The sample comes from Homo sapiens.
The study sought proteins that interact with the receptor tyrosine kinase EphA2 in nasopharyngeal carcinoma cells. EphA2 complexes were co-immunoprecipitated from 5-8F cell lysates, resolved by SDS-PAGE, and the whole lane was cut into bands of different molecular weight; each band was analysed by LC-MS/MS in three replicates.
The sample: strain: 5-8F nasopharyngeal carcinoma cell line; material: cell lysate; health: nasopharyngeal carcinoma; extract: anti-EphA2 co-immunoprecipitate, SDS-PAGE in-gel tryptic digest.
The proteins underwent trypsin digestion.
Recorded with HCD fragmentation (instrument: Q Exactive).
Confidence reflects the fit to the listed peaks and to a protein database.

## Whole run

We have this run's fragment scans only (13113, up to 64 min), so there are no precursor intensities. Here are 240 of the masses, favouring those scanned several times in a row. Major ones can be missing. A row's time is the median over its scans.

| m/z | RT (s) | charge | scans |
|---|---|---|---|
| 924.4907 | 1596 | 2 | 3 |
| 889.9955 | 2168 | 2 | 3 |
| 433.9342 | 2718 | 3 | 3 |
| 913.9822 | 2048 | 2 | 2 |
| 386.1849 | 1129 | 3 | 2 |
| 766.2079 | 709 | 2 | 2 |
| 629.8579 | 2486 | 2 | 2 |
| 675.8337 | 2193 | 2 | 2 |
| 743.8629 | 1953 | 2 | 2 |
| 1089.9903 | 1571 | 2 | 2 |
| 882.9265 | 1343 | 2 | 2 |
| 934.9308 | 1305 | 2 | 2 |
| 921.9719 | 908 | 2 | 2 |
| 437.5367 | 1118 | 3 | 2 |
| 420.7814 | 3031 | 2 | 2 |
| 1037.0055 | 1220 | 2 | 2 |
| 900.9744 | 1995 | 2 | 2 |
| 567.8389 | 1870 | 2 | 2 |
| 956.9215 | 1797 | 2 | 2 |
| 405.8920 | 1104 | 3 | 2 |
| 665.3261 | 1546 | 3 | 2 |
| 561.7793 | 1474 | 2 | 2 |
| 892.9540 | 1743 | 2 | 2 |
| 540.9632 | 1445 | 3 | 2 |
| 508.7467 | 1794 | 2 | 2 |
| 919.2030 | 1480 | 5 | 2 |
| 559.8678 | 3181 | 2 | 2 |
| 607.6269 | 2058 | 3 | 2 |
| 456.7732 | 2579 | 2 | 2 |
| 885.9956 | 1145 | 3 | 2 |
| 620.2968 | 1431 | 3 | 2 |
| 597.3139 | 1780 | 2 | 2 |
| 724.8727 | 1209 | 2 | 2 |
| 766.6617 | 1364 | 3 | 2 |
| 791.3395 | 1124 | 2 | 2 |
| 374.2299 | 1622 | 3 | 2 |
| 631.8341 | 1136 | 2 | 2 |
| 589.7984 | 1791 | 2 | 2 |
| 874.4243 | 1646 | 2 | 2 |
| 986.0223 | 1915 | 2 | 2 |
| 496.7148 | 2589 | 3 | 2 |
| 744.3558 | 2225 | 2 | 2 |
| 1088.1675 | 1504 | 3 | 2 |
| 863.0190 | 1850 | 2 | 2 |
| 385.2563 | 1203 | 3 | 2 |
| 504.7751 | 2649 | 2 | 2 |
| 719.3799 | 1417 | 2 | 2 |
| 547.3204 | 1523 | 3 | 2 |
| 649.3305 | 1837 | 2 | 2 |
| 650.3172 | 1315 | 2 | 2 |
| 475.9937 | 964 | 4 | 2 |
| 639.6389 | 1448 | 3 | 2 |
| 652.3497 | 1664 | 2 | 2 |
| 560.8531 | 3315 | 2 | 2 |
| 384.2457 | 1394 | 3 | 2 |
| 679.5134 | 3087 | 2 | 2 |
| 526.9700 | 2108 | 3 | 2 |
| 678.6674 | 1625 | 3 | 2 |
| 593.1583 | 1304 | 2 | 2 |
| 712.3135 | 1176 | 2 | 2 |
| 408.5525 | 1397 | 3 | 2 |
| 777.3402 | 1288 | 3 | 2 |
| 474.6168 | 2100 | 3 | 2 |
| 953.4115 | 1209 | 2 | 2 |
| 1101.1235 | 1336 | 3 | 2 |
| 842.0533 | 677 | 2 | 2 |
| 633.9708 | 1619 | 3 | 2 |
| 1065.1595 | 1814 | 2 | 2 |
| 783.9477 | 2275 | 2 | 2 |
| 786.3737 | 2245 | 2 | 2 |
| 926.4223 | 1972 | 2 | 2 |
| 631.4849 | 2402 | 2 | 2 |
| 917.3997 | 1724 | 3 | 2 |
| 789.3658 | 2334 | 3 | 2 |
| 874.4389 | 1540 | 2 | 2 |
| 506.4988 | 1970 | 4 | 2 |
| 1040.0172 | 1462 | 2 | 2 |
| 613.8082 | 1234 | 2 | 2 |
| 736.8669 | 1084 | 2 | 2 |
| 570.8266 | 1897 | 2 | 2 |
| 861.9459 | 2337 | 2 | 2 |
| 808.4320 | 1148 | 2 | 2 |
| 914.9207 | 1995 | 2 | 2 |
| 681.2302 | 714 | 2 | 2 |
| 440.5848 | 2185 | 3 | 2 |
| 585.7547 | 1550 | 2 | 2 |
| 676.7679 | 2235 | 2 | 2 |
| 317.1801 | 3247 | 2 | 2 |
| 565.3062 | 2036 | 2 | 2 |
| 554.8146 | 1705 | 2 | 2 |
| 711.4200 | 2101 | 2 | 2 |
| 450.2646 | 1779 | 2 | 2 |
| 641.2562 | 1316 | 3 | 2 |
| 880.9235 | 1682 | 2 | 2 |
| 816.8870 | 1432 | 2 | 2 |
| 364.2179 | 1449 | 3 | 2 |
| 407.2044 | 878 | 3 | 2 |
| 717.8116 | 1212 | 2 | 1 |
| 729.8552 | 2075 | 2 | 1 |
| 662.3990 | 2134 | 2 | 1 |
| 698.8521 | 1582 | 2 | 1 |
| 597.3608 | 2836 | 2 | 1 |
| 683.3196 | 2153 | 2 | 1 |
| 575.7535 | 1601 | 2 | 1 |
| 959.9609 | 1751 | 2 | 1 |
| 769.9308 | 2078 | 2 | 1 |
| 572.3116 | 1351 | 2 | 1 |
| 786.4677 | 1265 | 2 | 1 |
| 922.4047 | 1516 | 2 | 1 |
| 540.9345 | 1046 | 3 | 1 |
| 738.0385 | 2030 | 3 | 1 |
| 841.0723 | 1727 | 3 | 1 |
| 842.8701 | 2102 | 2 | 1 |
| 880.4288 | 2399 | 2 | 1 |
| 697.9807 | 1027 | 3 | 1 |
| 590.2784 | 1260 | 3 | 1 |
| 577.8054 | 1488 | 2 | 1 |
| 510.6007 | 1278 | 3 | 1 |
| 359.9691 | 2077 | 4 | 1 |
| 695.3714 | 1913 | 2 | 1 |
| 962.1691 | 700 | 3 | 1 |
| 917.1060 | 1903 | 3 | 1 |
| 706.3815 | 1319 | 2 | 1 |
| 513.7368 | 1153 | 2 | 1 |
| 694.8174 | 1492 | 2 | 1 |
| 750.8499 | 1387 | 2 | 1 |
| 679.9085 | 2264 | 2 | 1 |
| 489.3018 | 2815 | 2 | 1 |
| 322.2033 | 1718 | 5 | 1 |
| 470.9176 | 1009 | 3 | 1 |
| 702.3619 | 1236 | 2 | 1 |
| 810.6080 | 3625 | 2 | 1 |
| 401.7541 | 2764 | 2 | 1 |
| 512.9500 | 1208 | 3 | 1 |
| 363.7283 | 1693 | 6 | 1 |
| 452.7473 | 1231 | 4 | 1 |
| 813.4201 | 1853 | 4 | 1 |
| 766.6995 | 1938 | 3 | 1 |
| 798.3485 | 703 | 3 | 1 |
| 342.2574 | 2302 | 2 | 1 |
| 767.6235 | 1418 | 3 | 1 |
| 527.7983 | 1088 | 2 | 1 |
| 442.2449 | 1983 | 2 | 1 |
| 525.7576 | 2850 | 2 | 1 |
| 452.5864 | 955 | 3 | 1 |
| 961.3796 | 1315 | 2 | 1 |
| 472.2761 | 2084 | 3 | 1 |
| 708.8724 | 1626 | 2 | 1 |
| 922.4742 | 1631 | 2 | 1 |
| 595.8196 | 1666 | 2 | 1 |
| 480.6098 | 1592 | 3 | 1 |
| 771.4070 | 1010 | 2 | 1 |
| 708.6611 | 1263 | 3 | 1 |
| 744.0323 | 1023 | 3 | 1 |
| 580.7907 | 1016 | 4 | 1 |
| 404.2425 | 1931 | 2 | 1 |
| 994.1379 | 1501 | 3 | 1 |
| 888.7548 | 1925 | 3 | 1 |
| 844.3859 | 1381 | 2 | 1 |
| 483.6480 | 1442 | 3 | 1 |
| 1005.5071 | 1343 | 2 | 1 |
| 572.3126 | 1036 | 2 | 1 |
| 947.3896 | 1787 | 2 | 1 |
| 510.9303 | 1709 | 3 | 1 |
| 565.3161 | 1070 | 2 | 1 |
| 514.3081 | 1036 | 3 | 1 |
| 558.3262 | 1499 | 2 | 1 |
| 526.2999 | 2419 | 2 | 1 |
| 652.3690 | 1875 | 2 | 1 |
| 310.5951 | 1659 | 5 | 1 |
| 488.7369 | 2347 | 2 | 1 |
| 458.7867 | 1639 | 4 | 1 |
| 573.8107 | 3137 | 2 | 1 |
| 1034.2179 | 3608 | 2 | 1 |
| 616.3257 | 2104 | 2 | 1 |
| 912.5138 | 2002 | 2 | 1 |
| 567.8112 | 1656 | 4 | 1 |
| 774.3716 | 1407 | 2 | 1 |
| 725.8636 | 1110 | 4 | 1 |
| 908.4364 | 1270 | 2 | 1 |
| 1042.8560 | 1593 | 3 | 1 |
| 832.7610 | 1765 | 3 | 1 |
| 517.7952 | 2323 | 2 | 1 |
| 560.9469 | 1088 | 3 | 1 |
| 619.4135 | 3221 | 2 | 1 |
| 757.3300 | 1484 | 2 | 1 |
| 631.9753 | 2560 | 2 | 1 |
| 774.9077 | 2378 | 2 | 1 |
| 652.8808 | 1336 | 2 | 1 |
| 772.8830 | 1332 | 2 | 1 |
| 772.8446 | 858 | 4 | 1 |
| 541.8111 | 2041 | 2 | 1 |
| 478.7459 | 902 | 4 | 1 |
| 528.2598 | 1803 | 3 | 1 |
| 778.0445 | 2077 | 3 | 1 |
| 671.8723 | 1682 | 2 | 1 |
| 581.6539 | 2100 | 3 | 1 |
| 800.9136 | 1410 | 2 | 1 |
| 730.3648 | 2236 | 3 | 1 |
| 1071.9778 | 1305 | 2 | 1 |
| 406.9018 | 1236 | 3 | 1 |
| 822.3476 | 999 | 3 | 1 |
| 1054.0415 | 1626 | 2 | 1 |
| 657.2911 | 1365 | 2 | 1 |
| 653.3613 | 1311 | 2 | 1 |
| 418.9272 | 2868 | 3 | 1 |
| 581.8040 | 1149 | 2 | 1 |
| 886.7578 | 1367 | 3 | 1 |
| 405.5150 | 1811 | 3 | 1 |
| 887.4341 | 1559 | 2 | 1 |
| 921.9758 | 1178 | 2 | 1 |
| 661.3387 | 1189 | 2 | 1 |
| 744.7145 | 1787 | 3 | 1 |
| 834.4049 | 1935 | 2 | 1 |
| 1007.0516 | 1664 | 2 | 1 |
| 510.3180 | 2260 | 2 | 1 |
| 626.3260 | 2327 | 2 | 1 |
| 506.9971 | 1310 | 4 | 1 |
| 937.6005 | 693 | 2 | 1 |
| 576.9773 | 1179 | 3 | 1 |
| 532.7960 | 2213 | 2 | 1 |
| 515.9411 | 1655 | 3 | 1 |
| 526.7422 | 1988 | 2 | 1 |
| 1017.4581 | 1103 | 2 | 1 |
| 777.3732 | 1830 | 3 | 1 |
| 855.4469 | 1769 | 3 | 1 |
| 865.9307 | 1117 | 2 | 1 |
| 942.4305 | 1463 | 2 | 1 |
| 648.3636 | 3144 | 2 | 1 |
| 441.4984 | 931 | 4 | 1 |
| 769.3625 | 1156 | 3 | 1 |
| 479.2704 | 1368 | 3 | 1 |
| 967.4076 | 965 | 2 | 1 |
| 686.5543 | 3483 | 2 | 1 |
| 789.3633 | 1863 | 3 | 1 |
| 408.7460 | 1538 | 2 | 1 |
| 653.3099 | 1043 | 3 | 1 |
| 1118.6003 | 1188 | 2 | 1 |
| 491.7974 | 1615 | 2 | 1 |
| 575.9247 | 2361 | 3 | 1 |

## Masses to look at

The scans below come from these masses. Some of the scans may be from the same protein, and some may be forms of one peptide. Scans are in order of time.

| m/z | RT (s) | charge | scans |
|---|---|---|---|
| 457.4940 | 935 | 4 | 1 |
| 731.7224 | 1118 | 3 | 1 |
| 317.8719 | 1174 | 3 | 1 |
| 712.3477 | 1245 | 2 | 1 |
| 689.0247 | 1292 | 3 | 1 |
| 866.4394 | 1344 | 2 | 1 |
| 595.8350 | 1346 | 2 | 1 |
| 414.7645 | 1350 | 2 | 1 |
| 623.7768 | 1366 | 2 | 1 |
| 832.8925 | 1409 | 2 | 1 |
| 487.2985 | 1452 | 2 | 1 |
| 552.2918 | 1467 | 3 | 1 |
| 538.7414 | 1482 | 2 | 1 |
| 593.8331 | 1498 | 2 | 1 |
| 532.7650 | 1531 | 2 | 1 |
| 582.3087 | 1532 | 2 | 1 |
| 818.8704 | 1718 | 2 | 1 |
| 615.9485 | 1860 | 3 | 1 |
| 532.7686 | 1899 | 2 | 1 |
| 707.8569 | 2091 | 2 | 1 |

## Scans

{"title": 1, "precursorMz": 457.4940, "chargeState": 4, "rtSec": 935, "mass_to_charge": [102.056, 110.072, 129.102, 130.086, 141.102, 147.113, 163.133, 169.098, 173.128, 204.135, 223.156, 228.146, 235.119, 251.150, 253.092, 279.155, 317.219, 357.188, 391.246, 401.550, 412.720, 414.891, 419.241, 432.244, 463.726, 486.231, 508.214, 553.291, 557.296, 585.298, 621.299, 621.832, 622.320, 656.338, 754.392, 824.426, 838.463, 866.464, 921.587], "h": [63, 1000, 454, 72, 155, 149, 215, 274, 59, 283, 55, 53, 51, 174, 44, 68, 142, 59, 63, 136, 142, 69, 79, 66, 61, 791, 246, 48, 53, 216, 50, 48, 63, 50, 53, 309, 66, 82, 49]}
Ions assigned: -
First choice: no reliable match

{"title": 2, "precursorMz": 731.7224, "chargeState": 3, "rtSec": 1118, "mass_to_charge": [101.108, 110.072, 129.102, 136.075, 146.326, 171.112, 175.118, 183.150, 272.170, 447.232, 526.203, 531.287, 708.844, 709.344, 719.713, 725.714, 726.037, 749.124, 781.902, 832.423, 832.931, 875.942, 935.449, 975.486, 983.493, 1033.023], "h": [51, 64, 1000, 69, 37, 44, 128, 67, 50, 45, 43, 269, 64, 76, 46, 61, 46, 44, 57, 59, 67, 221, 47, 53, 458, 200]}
Ions assigned: y1 +R 175.12; y2 +P 272.17; y10++ 531.29; y15++ 781.90; y16++ +T 832.42; y17++ +S 875.94; y19++ +SQ 983.49; y20++ +V 1033.02; a1 101.11; precursor-H2O+++ 725.71; precursor-NH3+++ 726.04; y16++ M+1 832.93
First choice: KVSQSTSSLVDTSVSATSRPR
Estimated confidence: 90%
Runners-up: -

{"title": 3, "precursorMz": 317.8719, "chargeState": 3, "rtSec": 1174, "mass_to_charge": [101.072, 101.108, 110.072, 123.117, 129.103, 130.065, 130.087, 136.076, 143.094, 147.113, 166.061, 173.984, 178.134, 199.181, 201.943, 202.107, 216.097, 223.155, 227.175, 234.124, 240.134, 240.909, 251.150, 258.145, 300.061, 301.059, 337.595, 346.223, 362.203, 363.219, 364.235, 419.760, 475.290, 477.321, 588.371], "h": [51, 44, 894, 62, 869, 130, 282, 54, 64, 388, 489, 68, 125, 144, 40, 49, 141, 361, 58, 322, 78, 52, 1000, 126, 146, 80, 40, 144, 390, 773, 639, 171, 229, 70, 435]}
Ions assigned: y1 +K 147.11; y3 +SQ 362.20; y4 +L 475.29; y5 +L 588.37; y6++ +H 363.22; y7++ +I 419.76; b2 +LI 227.18; b3 +H 364.24; b4 +L 477.32; y1-H2O 129.10; y1-NH3 130.09; y2-NH3 258.15; b3-H2O 346.22; a2 199.18; internal SQ 216.10; internal IH-CO 223.16; internal IH 251.15; Q immonium 101.07; K immonium 101.11; H immonium 110.07
First choice: LIHLLSQK
Estimated confidence: 99%
Runners-up: -

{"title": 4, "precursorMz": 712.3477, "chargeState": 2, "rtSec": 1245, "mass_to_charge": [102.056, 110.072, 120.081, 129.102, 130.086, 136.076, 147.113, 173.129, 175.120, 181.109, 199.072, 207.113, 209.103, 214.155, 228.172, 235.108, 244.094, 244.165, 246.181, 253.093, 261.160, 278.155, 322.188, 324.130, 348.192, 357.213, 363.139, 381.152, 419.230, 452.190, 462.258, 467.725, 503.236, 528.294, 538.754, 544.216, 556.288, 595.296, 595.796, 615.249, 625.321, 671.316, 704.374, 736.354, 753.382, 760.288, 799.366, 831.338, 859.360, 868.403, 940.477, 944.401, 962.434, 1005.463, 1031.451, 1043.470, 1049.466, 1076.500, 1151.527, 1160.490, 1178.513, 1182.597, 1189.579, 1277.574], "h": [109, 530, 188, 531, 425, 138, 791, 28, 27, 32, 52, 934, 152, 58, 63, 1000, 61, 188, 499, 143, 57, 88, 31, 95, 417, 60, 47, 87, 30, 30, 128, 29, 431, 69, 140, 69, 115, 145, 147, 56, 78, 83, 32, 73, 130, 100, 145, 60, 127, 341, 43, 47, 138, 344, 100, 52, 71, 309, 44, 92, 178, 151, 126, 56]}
Ions assigned: -
First choice: unassigned

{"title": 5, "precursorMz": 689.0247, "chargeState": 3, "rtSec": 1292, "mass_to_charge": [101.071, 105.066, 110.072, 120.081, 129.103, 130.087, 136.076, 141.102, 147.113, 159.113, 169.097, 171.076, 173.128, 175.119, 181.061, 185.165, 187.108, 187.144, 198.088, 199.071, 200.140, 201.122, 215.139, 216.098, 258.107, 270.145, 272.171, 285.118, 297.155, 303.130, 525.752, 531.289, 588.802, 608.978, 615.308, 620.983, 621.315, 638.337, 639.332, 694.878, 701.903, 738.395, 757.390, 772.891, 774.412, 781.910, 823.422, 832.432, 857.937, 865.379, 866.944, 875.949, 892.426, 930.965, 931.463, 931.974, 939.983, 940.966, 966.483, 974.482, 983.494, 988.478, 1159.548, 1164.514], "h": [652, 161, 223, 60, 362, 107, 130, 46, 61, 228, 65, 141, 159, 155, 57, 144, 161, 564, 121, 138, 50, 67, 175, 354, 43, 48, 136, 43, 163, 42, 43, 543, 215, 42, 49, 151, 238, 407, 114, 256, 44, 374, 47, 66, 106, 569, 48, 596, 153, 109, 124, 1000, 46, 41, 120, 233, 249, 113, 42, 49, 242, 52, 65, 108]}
Against scan 2, the neutral mass is about 128.09 Da lighter. The peaks in common include that scan's y1, y2, y10++, y15++, y16++, y17++ and y19++.
Ions assigned: y1 +R 175.12; y2 +P 272.17; y10++ 531.29; y11++ +D 588.80; y12++ +V 638.34; y13++ +L 694.88; y14++ +S 738.40; y15++ +S 781.91; y16++ +T 832.43; y17++ +S 875.95; y18++ +Q 939.98; y19++ +S 983.49; b2 +VS 187.11; y7-NH3 757.39; y16-H2O++ 823.42; y17-H2O++ 866.94; y18-H2O++ 930.97; y18-NH3++ 931.46; y19-H2O++ 974.48; b2-H2O 169.10; b3-H2O 297.16; a2 159.11; internal SL-CO 173.13; internal SQ-H2O 198.09; internal SL 201.12; internal SQ 216.10; internal SQS-H2O 285.12; internal SQS 303.13; Q immonium 101.07
First choice: VSQSTSSLVDTSVSATSRPR
Estimated confidence: 99%
Runners-up: -

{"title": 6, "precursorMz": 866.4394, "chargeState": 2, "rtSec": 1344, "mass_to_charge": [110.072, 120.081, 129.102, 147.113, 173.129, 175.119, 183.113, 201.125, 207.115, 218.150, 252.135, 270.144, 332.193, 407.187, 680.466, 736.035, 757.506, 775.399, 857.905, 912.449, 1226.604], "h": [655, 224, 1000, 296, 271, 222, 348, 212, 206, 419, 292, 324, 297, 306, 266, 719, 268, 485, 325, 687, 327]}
Ions assigned: y1 +K 147.11; y2 +A 218.15; y3 +N 332.19; y7 775.40; y8 +H 912.45; y11 +SNL 1226.60; b2 +VT 201.13; y1-H2O 129.10; b2-H2O 183.11; b3-H2O 270.14; a2 173.13; H immonium 110.07; F immonium 120.08
First choice: VTSFASNLHTDNLNAK
Estimated confidence: 90%
Runners-up: -

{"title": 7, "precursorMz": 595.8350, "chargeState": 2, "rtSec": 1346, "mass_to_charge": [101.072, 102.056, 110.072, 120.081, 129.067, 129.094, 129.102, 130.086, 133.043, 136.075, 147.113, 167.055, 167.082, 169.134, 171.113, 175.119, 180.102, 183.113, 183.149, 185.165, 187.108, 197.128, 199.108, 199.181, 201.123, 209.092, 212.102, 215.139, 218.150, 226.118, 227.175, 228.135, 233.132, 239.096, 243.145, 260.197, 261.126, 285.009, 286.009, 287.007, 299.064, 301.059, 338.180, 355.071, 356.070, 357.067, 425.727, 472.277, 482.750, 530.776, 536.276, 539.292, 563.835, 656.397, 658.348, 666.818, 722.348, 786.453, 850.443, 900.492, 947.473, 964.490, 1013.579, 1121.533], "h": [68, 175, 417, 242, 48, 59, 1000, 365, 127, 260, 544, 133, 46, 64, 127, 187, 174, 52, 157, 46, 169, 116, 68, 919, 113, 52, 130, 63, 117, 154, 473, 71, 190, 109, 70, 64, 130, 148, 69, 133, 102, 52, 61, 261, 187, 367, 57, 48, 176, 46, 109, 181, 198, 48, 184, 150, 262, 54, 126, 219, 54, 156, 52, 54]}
Ions assigned: y1 +K 147.11; y2 +L 260.20; y4 +EM(+15.99) 536.28; y5 +W 722.35; y6 +K 850.44; y6++ 425.73; y7 +N 964.49; y7++ 482.75; y8++ +L 539.29; b2 +IL 227.18; y1-H2O 129.10; y1-NH3 130.09; y4-CH4SO 472.28; y6-CH4SO 786.45; y7-CH4SO 900.49; y7-NH3 947.47; y8-CH4SO 1013.58; y8-NH3++ 530.78; a2 199.18; precursor-CH4SO++ 563.84; E immonium 102.06
First choice: ILNKWEM(+15.99)LK
Estimated confidence: 99%
Runners-up: -

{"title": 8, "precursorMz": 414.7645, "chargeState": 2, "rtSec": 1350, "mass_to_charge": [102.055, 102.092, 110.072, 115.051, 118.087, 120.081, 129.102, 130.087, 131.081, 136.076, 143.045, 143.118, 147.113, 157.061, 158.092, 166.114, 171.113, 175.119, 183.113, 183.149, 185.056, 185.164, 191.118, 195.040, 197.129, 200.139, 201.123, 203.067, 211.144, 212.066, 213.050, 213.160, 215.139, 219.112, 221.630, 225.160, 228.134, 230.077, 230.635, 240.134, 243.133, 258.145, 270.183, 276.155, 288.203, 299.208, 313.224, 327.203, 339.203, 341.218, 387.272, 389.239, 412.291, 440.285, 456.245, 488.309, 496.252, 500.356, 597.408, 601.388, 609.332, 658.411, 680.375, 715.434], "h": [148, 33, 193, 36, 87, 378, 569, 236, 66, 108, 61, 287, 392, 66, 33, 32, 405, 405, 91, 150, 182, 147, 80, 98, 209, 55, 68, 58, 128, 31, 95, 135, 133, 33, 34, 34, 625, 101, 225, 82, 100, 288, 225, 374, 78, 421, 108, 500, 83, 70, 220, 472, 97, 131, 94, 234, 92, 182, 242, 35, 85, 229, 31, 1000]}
Ions assigned: y1 +K 147.11; y2 +E 276.16; y3 +I 389.24; y4 +V 488.31; y5 +L 601.39; y6 +G 658.41; y7 +G 715.43; b2 +LG 171.11; b3 +G 228.13; b4 +L 341.22; b5 +V 440.29; y1-H2O 129.10; y1-NH3 130.09; y2-H2O 258.15; a2 143.12; a3 200.14; a4 313.22; a5 412.29; internal GG 115.05; internal LV-CO 185.16; internal LV 213.16; internal IE-CO 215.14; internal IE 243.13; internal GLV 270.18; internal GGLV 327.20; E immonium 102.06
First choice: LGGLVIEK
Estimated confidence: 99%
Runners-up: -

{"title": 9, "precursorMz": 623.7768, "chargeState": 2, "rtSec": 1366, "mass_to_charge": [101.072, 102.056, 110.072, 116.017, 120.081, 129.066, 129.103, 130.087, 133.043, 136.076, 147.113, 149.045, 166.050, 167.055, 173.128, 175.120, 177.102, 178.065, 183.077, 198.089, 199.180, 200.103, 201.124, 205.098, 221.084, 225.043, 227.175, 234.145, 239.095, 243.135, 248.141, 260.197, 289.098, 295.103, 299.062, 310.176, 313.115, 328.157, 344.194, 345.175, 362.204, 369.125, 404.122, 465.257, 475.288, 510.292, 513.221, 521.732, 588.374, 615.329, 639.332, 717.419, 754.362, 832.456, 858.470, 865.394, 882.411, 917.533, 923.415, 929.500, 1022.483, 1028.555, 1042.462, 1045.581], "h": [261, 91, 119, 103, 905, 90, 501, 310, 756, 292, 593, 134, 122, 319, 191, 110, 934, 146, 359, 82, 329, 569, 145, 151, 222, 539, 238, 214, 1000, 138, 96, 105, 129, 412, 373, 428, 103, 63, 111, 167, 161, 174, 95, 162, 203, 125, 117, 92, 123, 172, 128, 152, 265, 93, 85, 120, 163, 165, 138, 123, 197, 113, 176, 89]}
Ions assigned: y1 +K 147.11; y2 +Y 310.18; y4 +SI 510.29; y5 +E 639.33; y6 +D 754.36; y7 +Q 882.41; y8 +C(+57.02) 1042.46; y8++ 521.73; b2 +GF 205.10; y1-H2O 129.10; y1-NH3 130.09; y7-NH3 865.39; y8-NH3++ 513.22; a2 177.10; internal C(+57.02)QD 404.12; Q immonium 101.07; E immonium 102.06; F immonium 120.08; C(cam) immonium 133.04; Y immonium 136.08
First choice: GFC(+57.02)QDESIYK
Estimated confidence: 99%
Runners-up: -
Likely interfering peptide: AQQSLELIQSK (2+), giving b2 200.10; y2 234.15; y3 362.20; y4 475.29; y5 588.37; y6 717.42; y8 917.53

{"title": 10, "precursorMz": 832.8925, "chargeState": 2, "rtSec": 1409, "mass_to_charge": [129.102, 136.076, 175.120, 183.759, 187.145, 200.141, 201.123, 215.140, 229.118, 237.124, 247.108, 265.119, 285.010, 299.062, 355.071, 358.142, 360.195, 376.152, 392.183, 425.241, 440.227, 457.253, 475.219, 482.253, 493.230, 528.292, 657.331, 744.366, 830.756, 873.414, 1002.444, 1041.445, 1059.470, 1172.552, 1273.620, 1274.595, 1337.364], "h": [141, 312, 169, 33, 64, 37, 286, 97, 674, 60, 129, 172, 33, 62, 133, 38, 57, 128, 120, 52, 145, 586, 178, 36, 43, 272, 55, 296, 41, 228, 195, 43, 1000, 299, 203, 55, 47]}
Ions assigned: y1 +R 175.12; y3 +GQ 360.20; y4 +P 457.25; y5 +A 528.29; y6 +E 657.33; y7 +S 744.37; y8 +E 873.41; y9 +E 1002.44; y10 +G 1059.47; y11 +L 1172.55; y12 +T 1273.62; b2 +VE 229.12; b3 +Y 392.18; b4 +T 493.23; y4-NH3 440.23; y10-H2O 1041.45; b4-H2O 475.22; a2 201.12; internal TL-CO 187.15; internal TL 215.14; internal YT-CO 237.12; internal YT-H2O 247.11; internal YT 265.12; Y immonium 136.08
First choice: VEYTLGEESEAPGQR
Estimated confidence: 99%
Runners-up: -

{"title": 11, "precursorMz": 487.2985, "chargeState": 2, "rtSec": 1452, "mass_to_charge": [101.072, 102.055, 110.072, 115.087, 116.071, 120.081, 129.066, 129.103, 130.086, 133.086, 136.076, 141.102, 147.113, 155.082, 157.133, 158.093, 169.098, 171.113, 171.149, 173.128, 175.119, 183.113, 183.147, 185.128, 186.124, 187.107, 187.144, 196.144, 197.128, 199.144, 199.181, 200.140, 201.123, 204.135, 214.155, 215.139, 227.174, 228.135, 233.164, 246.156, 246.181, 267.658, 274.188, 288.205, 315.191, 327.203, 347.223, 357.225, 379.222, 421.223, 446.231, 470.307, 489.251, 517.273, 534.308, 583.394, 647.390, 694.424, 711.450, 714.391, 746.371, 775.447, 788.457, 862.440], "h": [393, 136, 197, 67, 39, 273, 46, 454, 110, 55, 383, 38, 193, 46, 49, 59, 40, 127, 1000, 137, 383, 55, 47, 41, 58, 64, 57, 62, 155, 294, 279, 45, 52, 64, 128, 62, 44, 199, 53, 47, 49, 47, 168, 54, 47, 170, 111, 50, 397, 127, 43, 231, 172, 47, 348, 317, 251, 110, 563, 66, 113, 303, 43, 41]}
Ions assigned: y1 +R 175.12; y2 +V 274.19; y3 +M(+15.99) 421.22; y4 +I 534.31; y4++ 267.66; y5 +I 647.39; y6 +Q 775.45; b2 +VV 199.14; b3 +Q 327.20; y1-NH3 158.09; y3-CH4SO 357.23; y4-CH4SO 470.31; y5-CH4SO 583.39; y6-CH4SO 711.45; a2 171.15; Q immonium 101.07
First choice: VVQIIM(+15.99)VR
Estimated confidence: 99%
Runners-up: -

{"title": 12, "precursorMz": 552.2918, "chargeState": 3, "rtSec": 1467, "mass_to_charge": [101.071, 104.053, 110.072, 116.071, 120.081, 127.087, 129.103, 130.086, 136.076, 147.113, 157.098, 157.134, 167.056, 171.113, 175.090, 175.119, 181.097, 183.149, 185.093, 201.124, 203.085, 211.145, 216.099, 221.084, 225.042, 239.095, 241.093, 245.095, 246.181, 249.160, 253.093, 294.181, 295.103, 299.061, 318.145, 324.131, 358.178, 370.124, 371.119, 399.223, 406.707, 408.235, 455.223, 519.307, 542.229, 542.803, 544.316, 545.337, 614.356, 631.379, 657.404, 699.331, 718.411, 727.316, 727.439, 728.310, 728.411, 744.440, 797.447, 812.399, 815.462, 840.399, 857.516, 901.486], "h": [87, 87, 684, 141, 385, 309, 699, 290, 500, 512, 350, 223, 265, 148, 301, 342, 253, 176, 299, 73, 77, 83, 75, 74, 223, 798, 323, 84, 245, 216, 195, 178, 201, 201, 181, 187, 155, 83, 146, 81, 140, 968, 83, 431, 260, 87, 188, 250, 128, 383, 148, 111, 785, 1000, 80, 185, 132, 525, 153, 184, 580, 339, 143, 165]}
Ions assigned: y1 +K 147.11; y2 +V 246.18; y7 631.38; y8 +S 718.41; y9 +P 815.46; y9++ 408.24; b8 727.32; b9 +L 840.40; y1-H2O 129.10; y1-NH3 130.09; y7-NH3 614.36; y9-H2O 797.45; internal GTG 216.10; internal AHD 324.13; H immonium 110.07; F immonium 120.08
First choice: AFAHDAGGLPSGTGGLVK
Estimated confidence: 90%
Runners-up: -

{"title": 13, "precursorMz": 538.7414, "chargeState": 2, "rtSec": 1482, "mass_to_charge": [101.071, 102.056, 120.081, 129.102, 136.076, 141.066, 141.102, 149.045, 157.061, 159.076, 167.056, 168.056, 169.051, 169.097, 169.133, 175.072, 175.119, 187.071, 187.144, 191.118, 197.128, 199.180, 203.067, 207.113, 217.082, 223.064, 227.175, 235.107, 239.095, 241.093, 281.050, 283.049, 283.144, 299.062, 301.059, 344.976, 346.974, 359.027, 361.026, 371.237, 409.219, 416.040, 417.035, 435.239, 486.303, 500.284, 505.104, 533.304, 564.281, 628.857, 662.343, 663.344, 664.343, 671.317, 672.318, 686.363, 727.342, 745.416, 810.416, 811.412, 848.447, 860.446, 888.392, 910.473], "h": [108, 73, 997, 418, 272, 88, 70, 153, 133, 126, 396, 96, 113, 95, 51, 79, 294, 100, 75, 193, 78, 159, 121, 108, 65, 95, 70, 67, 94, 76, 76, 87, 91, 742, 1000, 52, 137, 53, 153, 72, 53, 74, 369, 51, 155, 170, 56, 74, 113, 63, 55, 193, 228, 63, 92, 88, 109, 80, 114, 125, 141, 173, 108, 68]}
Ions assigned: y1 +R 175.12; y3 +IM(+15.99) 435.24; y4 +E 564.28; y5 +Y 727.34; b2 +SD 203.07; y3-CH4SO 371.24; y4-CH4SO 500.28; y5-CH4SO 663.34; y6-CH4SO 810.42; a2 175.07; E immonium 102.06; F immonium 120.08; Y immonium 136.08
First choice: SDFYEIM(+15.99)R
Estimated confidence: 99%
Runners-up: -

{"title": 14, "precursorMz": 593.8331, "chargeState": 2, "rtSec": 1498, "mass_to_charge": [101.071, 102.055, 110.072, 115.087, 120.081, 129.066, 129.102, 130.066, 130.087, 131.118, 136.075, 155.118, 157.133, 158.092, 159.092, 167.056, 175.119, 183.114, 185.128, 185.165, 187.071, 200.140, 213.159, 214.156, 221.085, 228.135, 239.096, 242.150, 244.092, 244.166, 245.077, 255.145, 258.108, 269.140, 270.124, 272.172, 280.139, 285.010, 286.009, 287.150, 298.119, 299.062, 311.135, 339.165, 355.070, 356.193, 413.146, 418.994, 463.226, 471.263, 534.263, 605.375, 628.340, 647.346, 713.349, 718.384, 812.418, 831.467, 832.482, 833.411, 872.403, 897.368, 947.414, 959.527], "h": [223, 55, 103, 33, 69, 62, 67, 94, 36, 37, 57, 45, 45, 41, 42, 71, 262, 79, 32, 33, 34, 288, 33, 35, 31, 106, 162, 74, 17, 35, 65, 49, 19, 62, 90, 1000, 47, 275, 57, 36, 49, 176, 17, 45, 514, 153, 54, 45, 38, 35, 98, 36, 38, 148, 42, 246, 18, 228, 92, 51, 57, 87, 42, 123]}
Ions assigned: y1 +R 175.12; y4 +NSS 463.23; y5 +A 534.26; y6 +L 647.35; y7 +A 718.38; y8 +L 831.47; y9 +Q 959.53; b2 +NL 228.14; b3 +Q 356.19; y1-NH3 158.09; y9-H2O++ 471.26; b3-NH3 339.17; a2 200.14; Q immonium 101.07
First choice: NLQLALANSSR
Estimated confidence: 99%
Runners-up: -

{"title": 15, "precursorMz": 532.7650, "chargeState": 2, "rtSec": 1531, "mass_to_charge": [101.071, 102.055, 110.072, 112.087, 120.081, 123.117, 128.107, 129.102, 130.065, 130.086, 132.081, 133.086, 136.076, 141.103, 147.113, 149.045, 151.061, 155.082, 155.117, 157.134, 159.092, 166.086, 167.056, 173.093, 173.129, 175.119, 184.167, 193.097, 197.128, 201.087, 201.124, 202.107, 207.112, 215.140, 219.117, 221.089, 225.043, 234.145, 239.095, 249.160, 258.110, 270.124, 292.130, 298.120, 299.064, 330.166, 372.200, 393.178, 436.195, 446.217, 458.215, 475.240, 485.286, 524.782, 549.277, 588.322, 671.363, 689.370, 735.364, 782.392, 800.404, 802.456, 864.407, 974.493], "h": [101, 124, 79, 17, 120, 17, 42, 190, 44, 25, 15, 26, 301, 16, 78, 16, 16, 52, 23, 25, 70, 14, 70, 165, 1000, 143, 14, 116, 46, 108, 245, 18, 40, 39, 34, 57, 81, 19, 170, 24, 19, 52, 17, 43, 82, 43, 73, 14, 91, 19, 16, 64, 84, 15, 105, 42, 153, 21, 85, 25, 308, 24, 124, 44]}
Ions assigned: y1 +R 175.12; y3 +NM(+15.99) 436.20; y4 +L 549.28; y5 +W 735.36; y6 +E 864.41; b2 +TV 201.12; b3 +E 330.17; y3-CH4SO 372.20; y4-CH4SO 485.29; y5-CH4SO 671.36; y6-CH4SO 800.40; a2 173.13; E immonium 102.06; R-NH3 immonium 112.09; W immonium 159.09
First choice: TVEWLNM(+15.99)R
Estimated confidence: 99%
Runners-up: -

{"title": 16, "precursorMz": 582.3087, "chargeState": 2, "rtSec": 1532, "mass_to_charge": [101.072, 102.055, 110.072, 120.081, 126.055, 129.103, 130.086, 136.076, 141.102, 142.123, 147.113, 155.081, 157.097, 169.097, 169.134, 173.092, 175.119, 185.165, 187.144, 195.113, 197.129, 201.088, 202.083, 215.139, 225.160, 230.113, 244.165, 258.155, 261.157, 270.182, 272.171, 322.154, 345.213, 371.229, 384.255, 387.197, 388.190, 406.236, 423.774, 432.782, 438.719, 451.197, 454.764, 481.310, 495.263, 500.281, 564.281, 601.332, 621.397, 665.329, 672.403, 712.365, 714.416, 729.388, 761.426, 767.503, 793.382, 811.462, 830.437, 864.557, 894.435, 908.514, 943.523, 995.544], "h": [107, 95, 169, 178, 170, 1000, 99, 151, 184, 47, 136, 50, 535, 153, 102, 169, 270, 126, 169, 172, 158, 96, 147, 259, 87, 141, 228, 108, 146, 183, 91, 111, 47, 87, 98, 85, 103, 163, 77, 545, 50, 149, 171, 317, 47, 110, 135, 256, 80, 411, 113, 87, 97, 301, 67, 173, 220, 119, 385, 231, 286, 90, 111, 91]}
Ions assigned: y1 +R 175.12; y2 +M(+15.99) 322.15; y3 +E 451.20; y4 +L 564.28; y5 +T 665.33; y6 +Q 793.38; y7 +T 894.44; b2 +GV 157.10; b3 +L 270.18; b4 +T 371.23; y2-CH4SO 258.16; y3-CH4SO 387.20; y4-CH4SO 500.28; y5-CH4SO 601.33; y6-CH4SO 729.39; y6-H2O++ 388.19; y7-CH4SO 830.44; y7-H2O++ 438.72; y8-CH4SO 943.52; y8-H2O++ 495.26; a2 129.10; Q immonium 101.07; E immonium 102.06
First choice: GVLTQTLEM(+15.99)R
Estimated confidence: 99%
Runners-up: -

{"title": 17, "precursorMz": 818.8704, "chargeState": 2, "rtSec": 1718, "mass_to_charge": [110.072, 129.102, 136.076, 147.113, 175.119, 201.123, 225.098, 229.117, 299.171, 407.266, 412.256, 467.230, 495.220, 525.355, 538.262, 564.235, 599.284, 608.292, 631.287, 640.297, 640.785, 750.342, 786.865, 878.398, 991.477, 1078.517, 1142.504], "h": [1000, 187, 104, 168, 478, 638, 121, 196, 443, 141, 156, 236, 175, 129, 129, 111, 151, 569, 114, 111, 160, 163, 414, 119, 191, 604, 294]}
Ions assigned: y1 +R 175.12; y3 +YE 467.23; y4 +A 538.26; y9 1142.50; y10++ +H 640.30; b2 +DL 229.12; b4 +EH 495.22; y6-CH4SO 750.34; y7-CH4SO 878.40; y9-CH4SO 1078.52; y10-CH4SO++ 608.29; y10-H2O++ 631.29; b5-H2O 564.24; a2 201.12; precursor-CH4SO++ 786.87; internal HS 225.10; H immonium 110.07; Y immonium 136.08
First choice: DLEHSLQM(+15.99)EAYER
Estimated confidence: 99%
Runners-up: -

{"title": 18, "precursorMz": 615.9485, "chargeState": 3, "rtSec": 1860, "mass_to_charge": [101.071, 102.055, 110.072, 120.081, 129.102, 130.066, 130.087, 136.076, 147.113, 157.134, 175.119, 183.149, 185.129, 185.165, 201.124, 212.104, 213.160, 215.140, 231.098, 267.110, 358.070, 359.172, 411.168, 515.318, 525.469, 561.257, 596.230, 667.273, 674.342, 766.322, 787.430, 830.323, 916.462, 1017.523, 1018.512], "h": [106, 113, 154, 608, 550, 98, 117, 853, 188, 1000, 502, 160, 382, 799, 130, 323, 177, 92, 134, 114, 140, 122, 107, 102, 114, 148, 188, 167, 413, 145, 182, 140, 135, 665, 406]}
Ions assigned: y1 +R 175.12; y4 +NM(+15.99)C(+57.02) 596.23; y5 +A 667.27; y6 +Y 830.32; b2 +AI 185.13; a2 157.13; internal PNF 359.17; E immonium 102.06; F immonium 120.08; Y immonium 136.08
First choice: AISEPNFSVAYANM(+15.99)C(+57.02)R
Estimated confidence: 90%
Runners-up: -

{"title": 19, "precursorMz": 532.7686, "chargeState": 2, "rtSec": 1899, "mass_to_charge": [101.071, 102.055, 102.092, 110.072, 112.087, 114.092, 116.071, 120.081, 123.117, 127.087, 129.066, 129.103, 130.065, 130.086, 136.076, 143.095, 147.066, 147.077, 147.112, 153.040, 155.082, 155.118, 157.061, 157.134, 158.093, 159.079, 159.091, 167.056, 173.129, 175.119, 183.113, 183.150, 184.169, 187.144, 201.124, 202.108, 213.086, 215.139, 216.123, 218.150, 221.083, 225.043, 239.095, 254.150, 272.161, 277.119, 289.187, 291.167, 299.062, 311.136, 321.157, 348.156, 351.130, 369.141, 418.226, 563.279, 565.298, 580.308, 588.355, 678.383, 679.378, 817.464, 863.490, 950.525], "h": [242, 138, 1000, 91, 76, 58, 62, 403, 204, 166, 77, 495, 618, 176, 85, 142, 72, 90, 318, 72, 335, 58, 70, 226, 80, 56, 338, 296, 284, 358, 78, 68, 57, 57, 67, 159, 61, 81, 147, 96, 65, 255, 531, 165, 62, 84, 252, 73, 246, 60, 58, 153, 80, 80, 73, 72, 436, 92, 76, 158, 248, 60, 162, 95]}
Ions assigned: y1 +K 147.11; y2 +A 218.15; y3 +A 289.19; y4 +E 418.23; y5 +F 565.30; y6 +I 678.38; b2 +(-17.03)-QT 213.09; y1-H2O 129.10; y1-NH3 130.09; y2-NH3 201.12; y3-NH3 272.16; b4-H2O 369.14; Q immonium 101.07; E immonium 102.06; F immonium 120.08
First choice: (-17.03)-QTSSIFEAAK
Estimated confidence: 99%
Runners-up: -

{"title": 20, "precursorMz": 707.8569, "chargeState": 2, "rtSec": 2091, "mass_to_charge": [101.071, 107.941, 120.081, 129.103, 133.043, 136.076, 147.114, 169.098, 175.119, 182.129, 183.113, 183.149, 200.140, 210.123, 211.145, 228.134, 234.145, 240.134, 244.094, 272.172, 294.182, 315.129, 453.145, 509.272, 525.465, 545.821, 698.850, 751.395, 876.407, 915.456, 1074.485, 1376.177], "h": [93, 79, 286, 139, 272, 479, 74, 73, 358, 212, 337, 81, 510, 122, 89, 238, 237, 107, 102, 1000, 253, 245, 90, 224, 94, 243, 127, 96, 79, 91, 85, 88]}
Ions assigned: y1 +K 147.11; y2 +S 234.15; y4 +FQ 509.27; y6 +EL 751.40; y8 +C(+57.02)Y 1074.49; b2 +QV 228.13; y1-H2O 129.10; b2-H2O 210.12; a1 101.07; a2 200.14; precursor-H2O++ 698.85; internal C(+57.02)YE 453.15; F immonium 120.08; C(cam) immonium 133.04; Y immonium 136.08
First choice: QVLC(+57.02)YELFQSK
Estimated confidence: 99%
Runners-up: -

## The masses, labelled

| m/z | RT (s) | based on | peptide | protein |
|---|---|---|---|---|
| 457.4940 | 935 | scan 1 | unknown | - |
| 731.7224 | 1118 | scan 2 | KVSQSTSSLVDTSVSATSRPR | PNPLA6 |
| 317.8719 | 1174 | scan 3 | LIHLLSQK | PNPLA6 |
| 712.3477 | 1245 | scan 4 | unknown | - |
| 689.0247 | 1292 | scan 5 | VSQSTSSLVDTSVSATSRPR | PNPLA6 |
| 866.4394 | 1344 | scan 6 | VTSFASNLHTDNLNAK | COBL |
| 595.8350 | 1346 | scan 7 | ILNKWEM(+15.99)LK | CDC42BPB (or a close relative) |
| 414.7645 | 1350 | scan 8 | LGGLVIEK | TOPBP1 |
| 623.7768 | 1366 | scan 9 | GFC(+57.02)QDESIYK | TOPBP1 |
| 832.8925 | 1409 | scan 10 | VEYTLGEESEAPGQR | EIF4G1 |
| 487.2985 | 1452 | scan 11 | VVQIIM(+15.99)VR | PNPLA6 (or a close relative) |
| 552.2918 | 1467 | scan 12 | AFAHDAGGLPSGTGGLVK | RICTOR |
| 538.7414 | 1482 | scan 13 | SDFYEIM(+15.99)R | PNPLA6 |
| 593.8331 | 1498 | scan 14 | NLQLALANSSR | TOPBP1 |
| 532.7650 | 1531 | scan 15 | TVEWLNM(+15.99)R | PNPLA6 (or a close relative) |
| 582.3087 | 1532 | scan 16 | GVLTQTLEM(+15.99)R | TOPBP1 |
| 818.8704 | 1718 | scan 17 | DLEHSLQM(+15.99)EAYER | CDC42BPB |
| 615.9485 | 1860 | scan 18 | AISEPNFSVAYANM(+15.99)C(+57.02)R | EIF4G1 |
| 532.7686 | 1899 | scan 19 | (-17.03)-QTSSIFEAAK | PNPLA6 |
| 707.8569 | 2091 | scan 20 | QVLC(+57.02)YELFQSK | CDC42BPA |

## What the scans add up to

- Scans 2, 3, 5, 11, 13, 15 and 19: 7 peptides of Patatin-like phospholipase domain-containing protein 6 (PNPLA6, Q8IY17). These scans cover residues 114-134, 315-322, 500-509, 610-617, 742-749 and 918-925 of its 1375 residues. 2 of the peptides could also come from a close relative.
- Scans 7 and 17: 2 peptides of Serine/threonine-protein kinase MRCK beta (CDC42BPB, Q9Y5S2). These scans cover residues 106-114 and 433-445 of its 1711 residues. 1 of the peptides could also come from a close relative.
- Scans 8, 9, 14 and 16: 4 peptides of DNA topoisomerase 2-binding protein 1 (TOPBP1, Q92547). These scans cover residues 274-283, 870-880, 1059-1068 and 1290-1297 of its 1522 residues.
- Scans 10 and 18: 2 peptides of Eukaryotic translation initiation factor 4 gamma 1 (EIF4G1, Q04637). These scans cover residues 805-820 and 1422-1436 of its 1599 residues.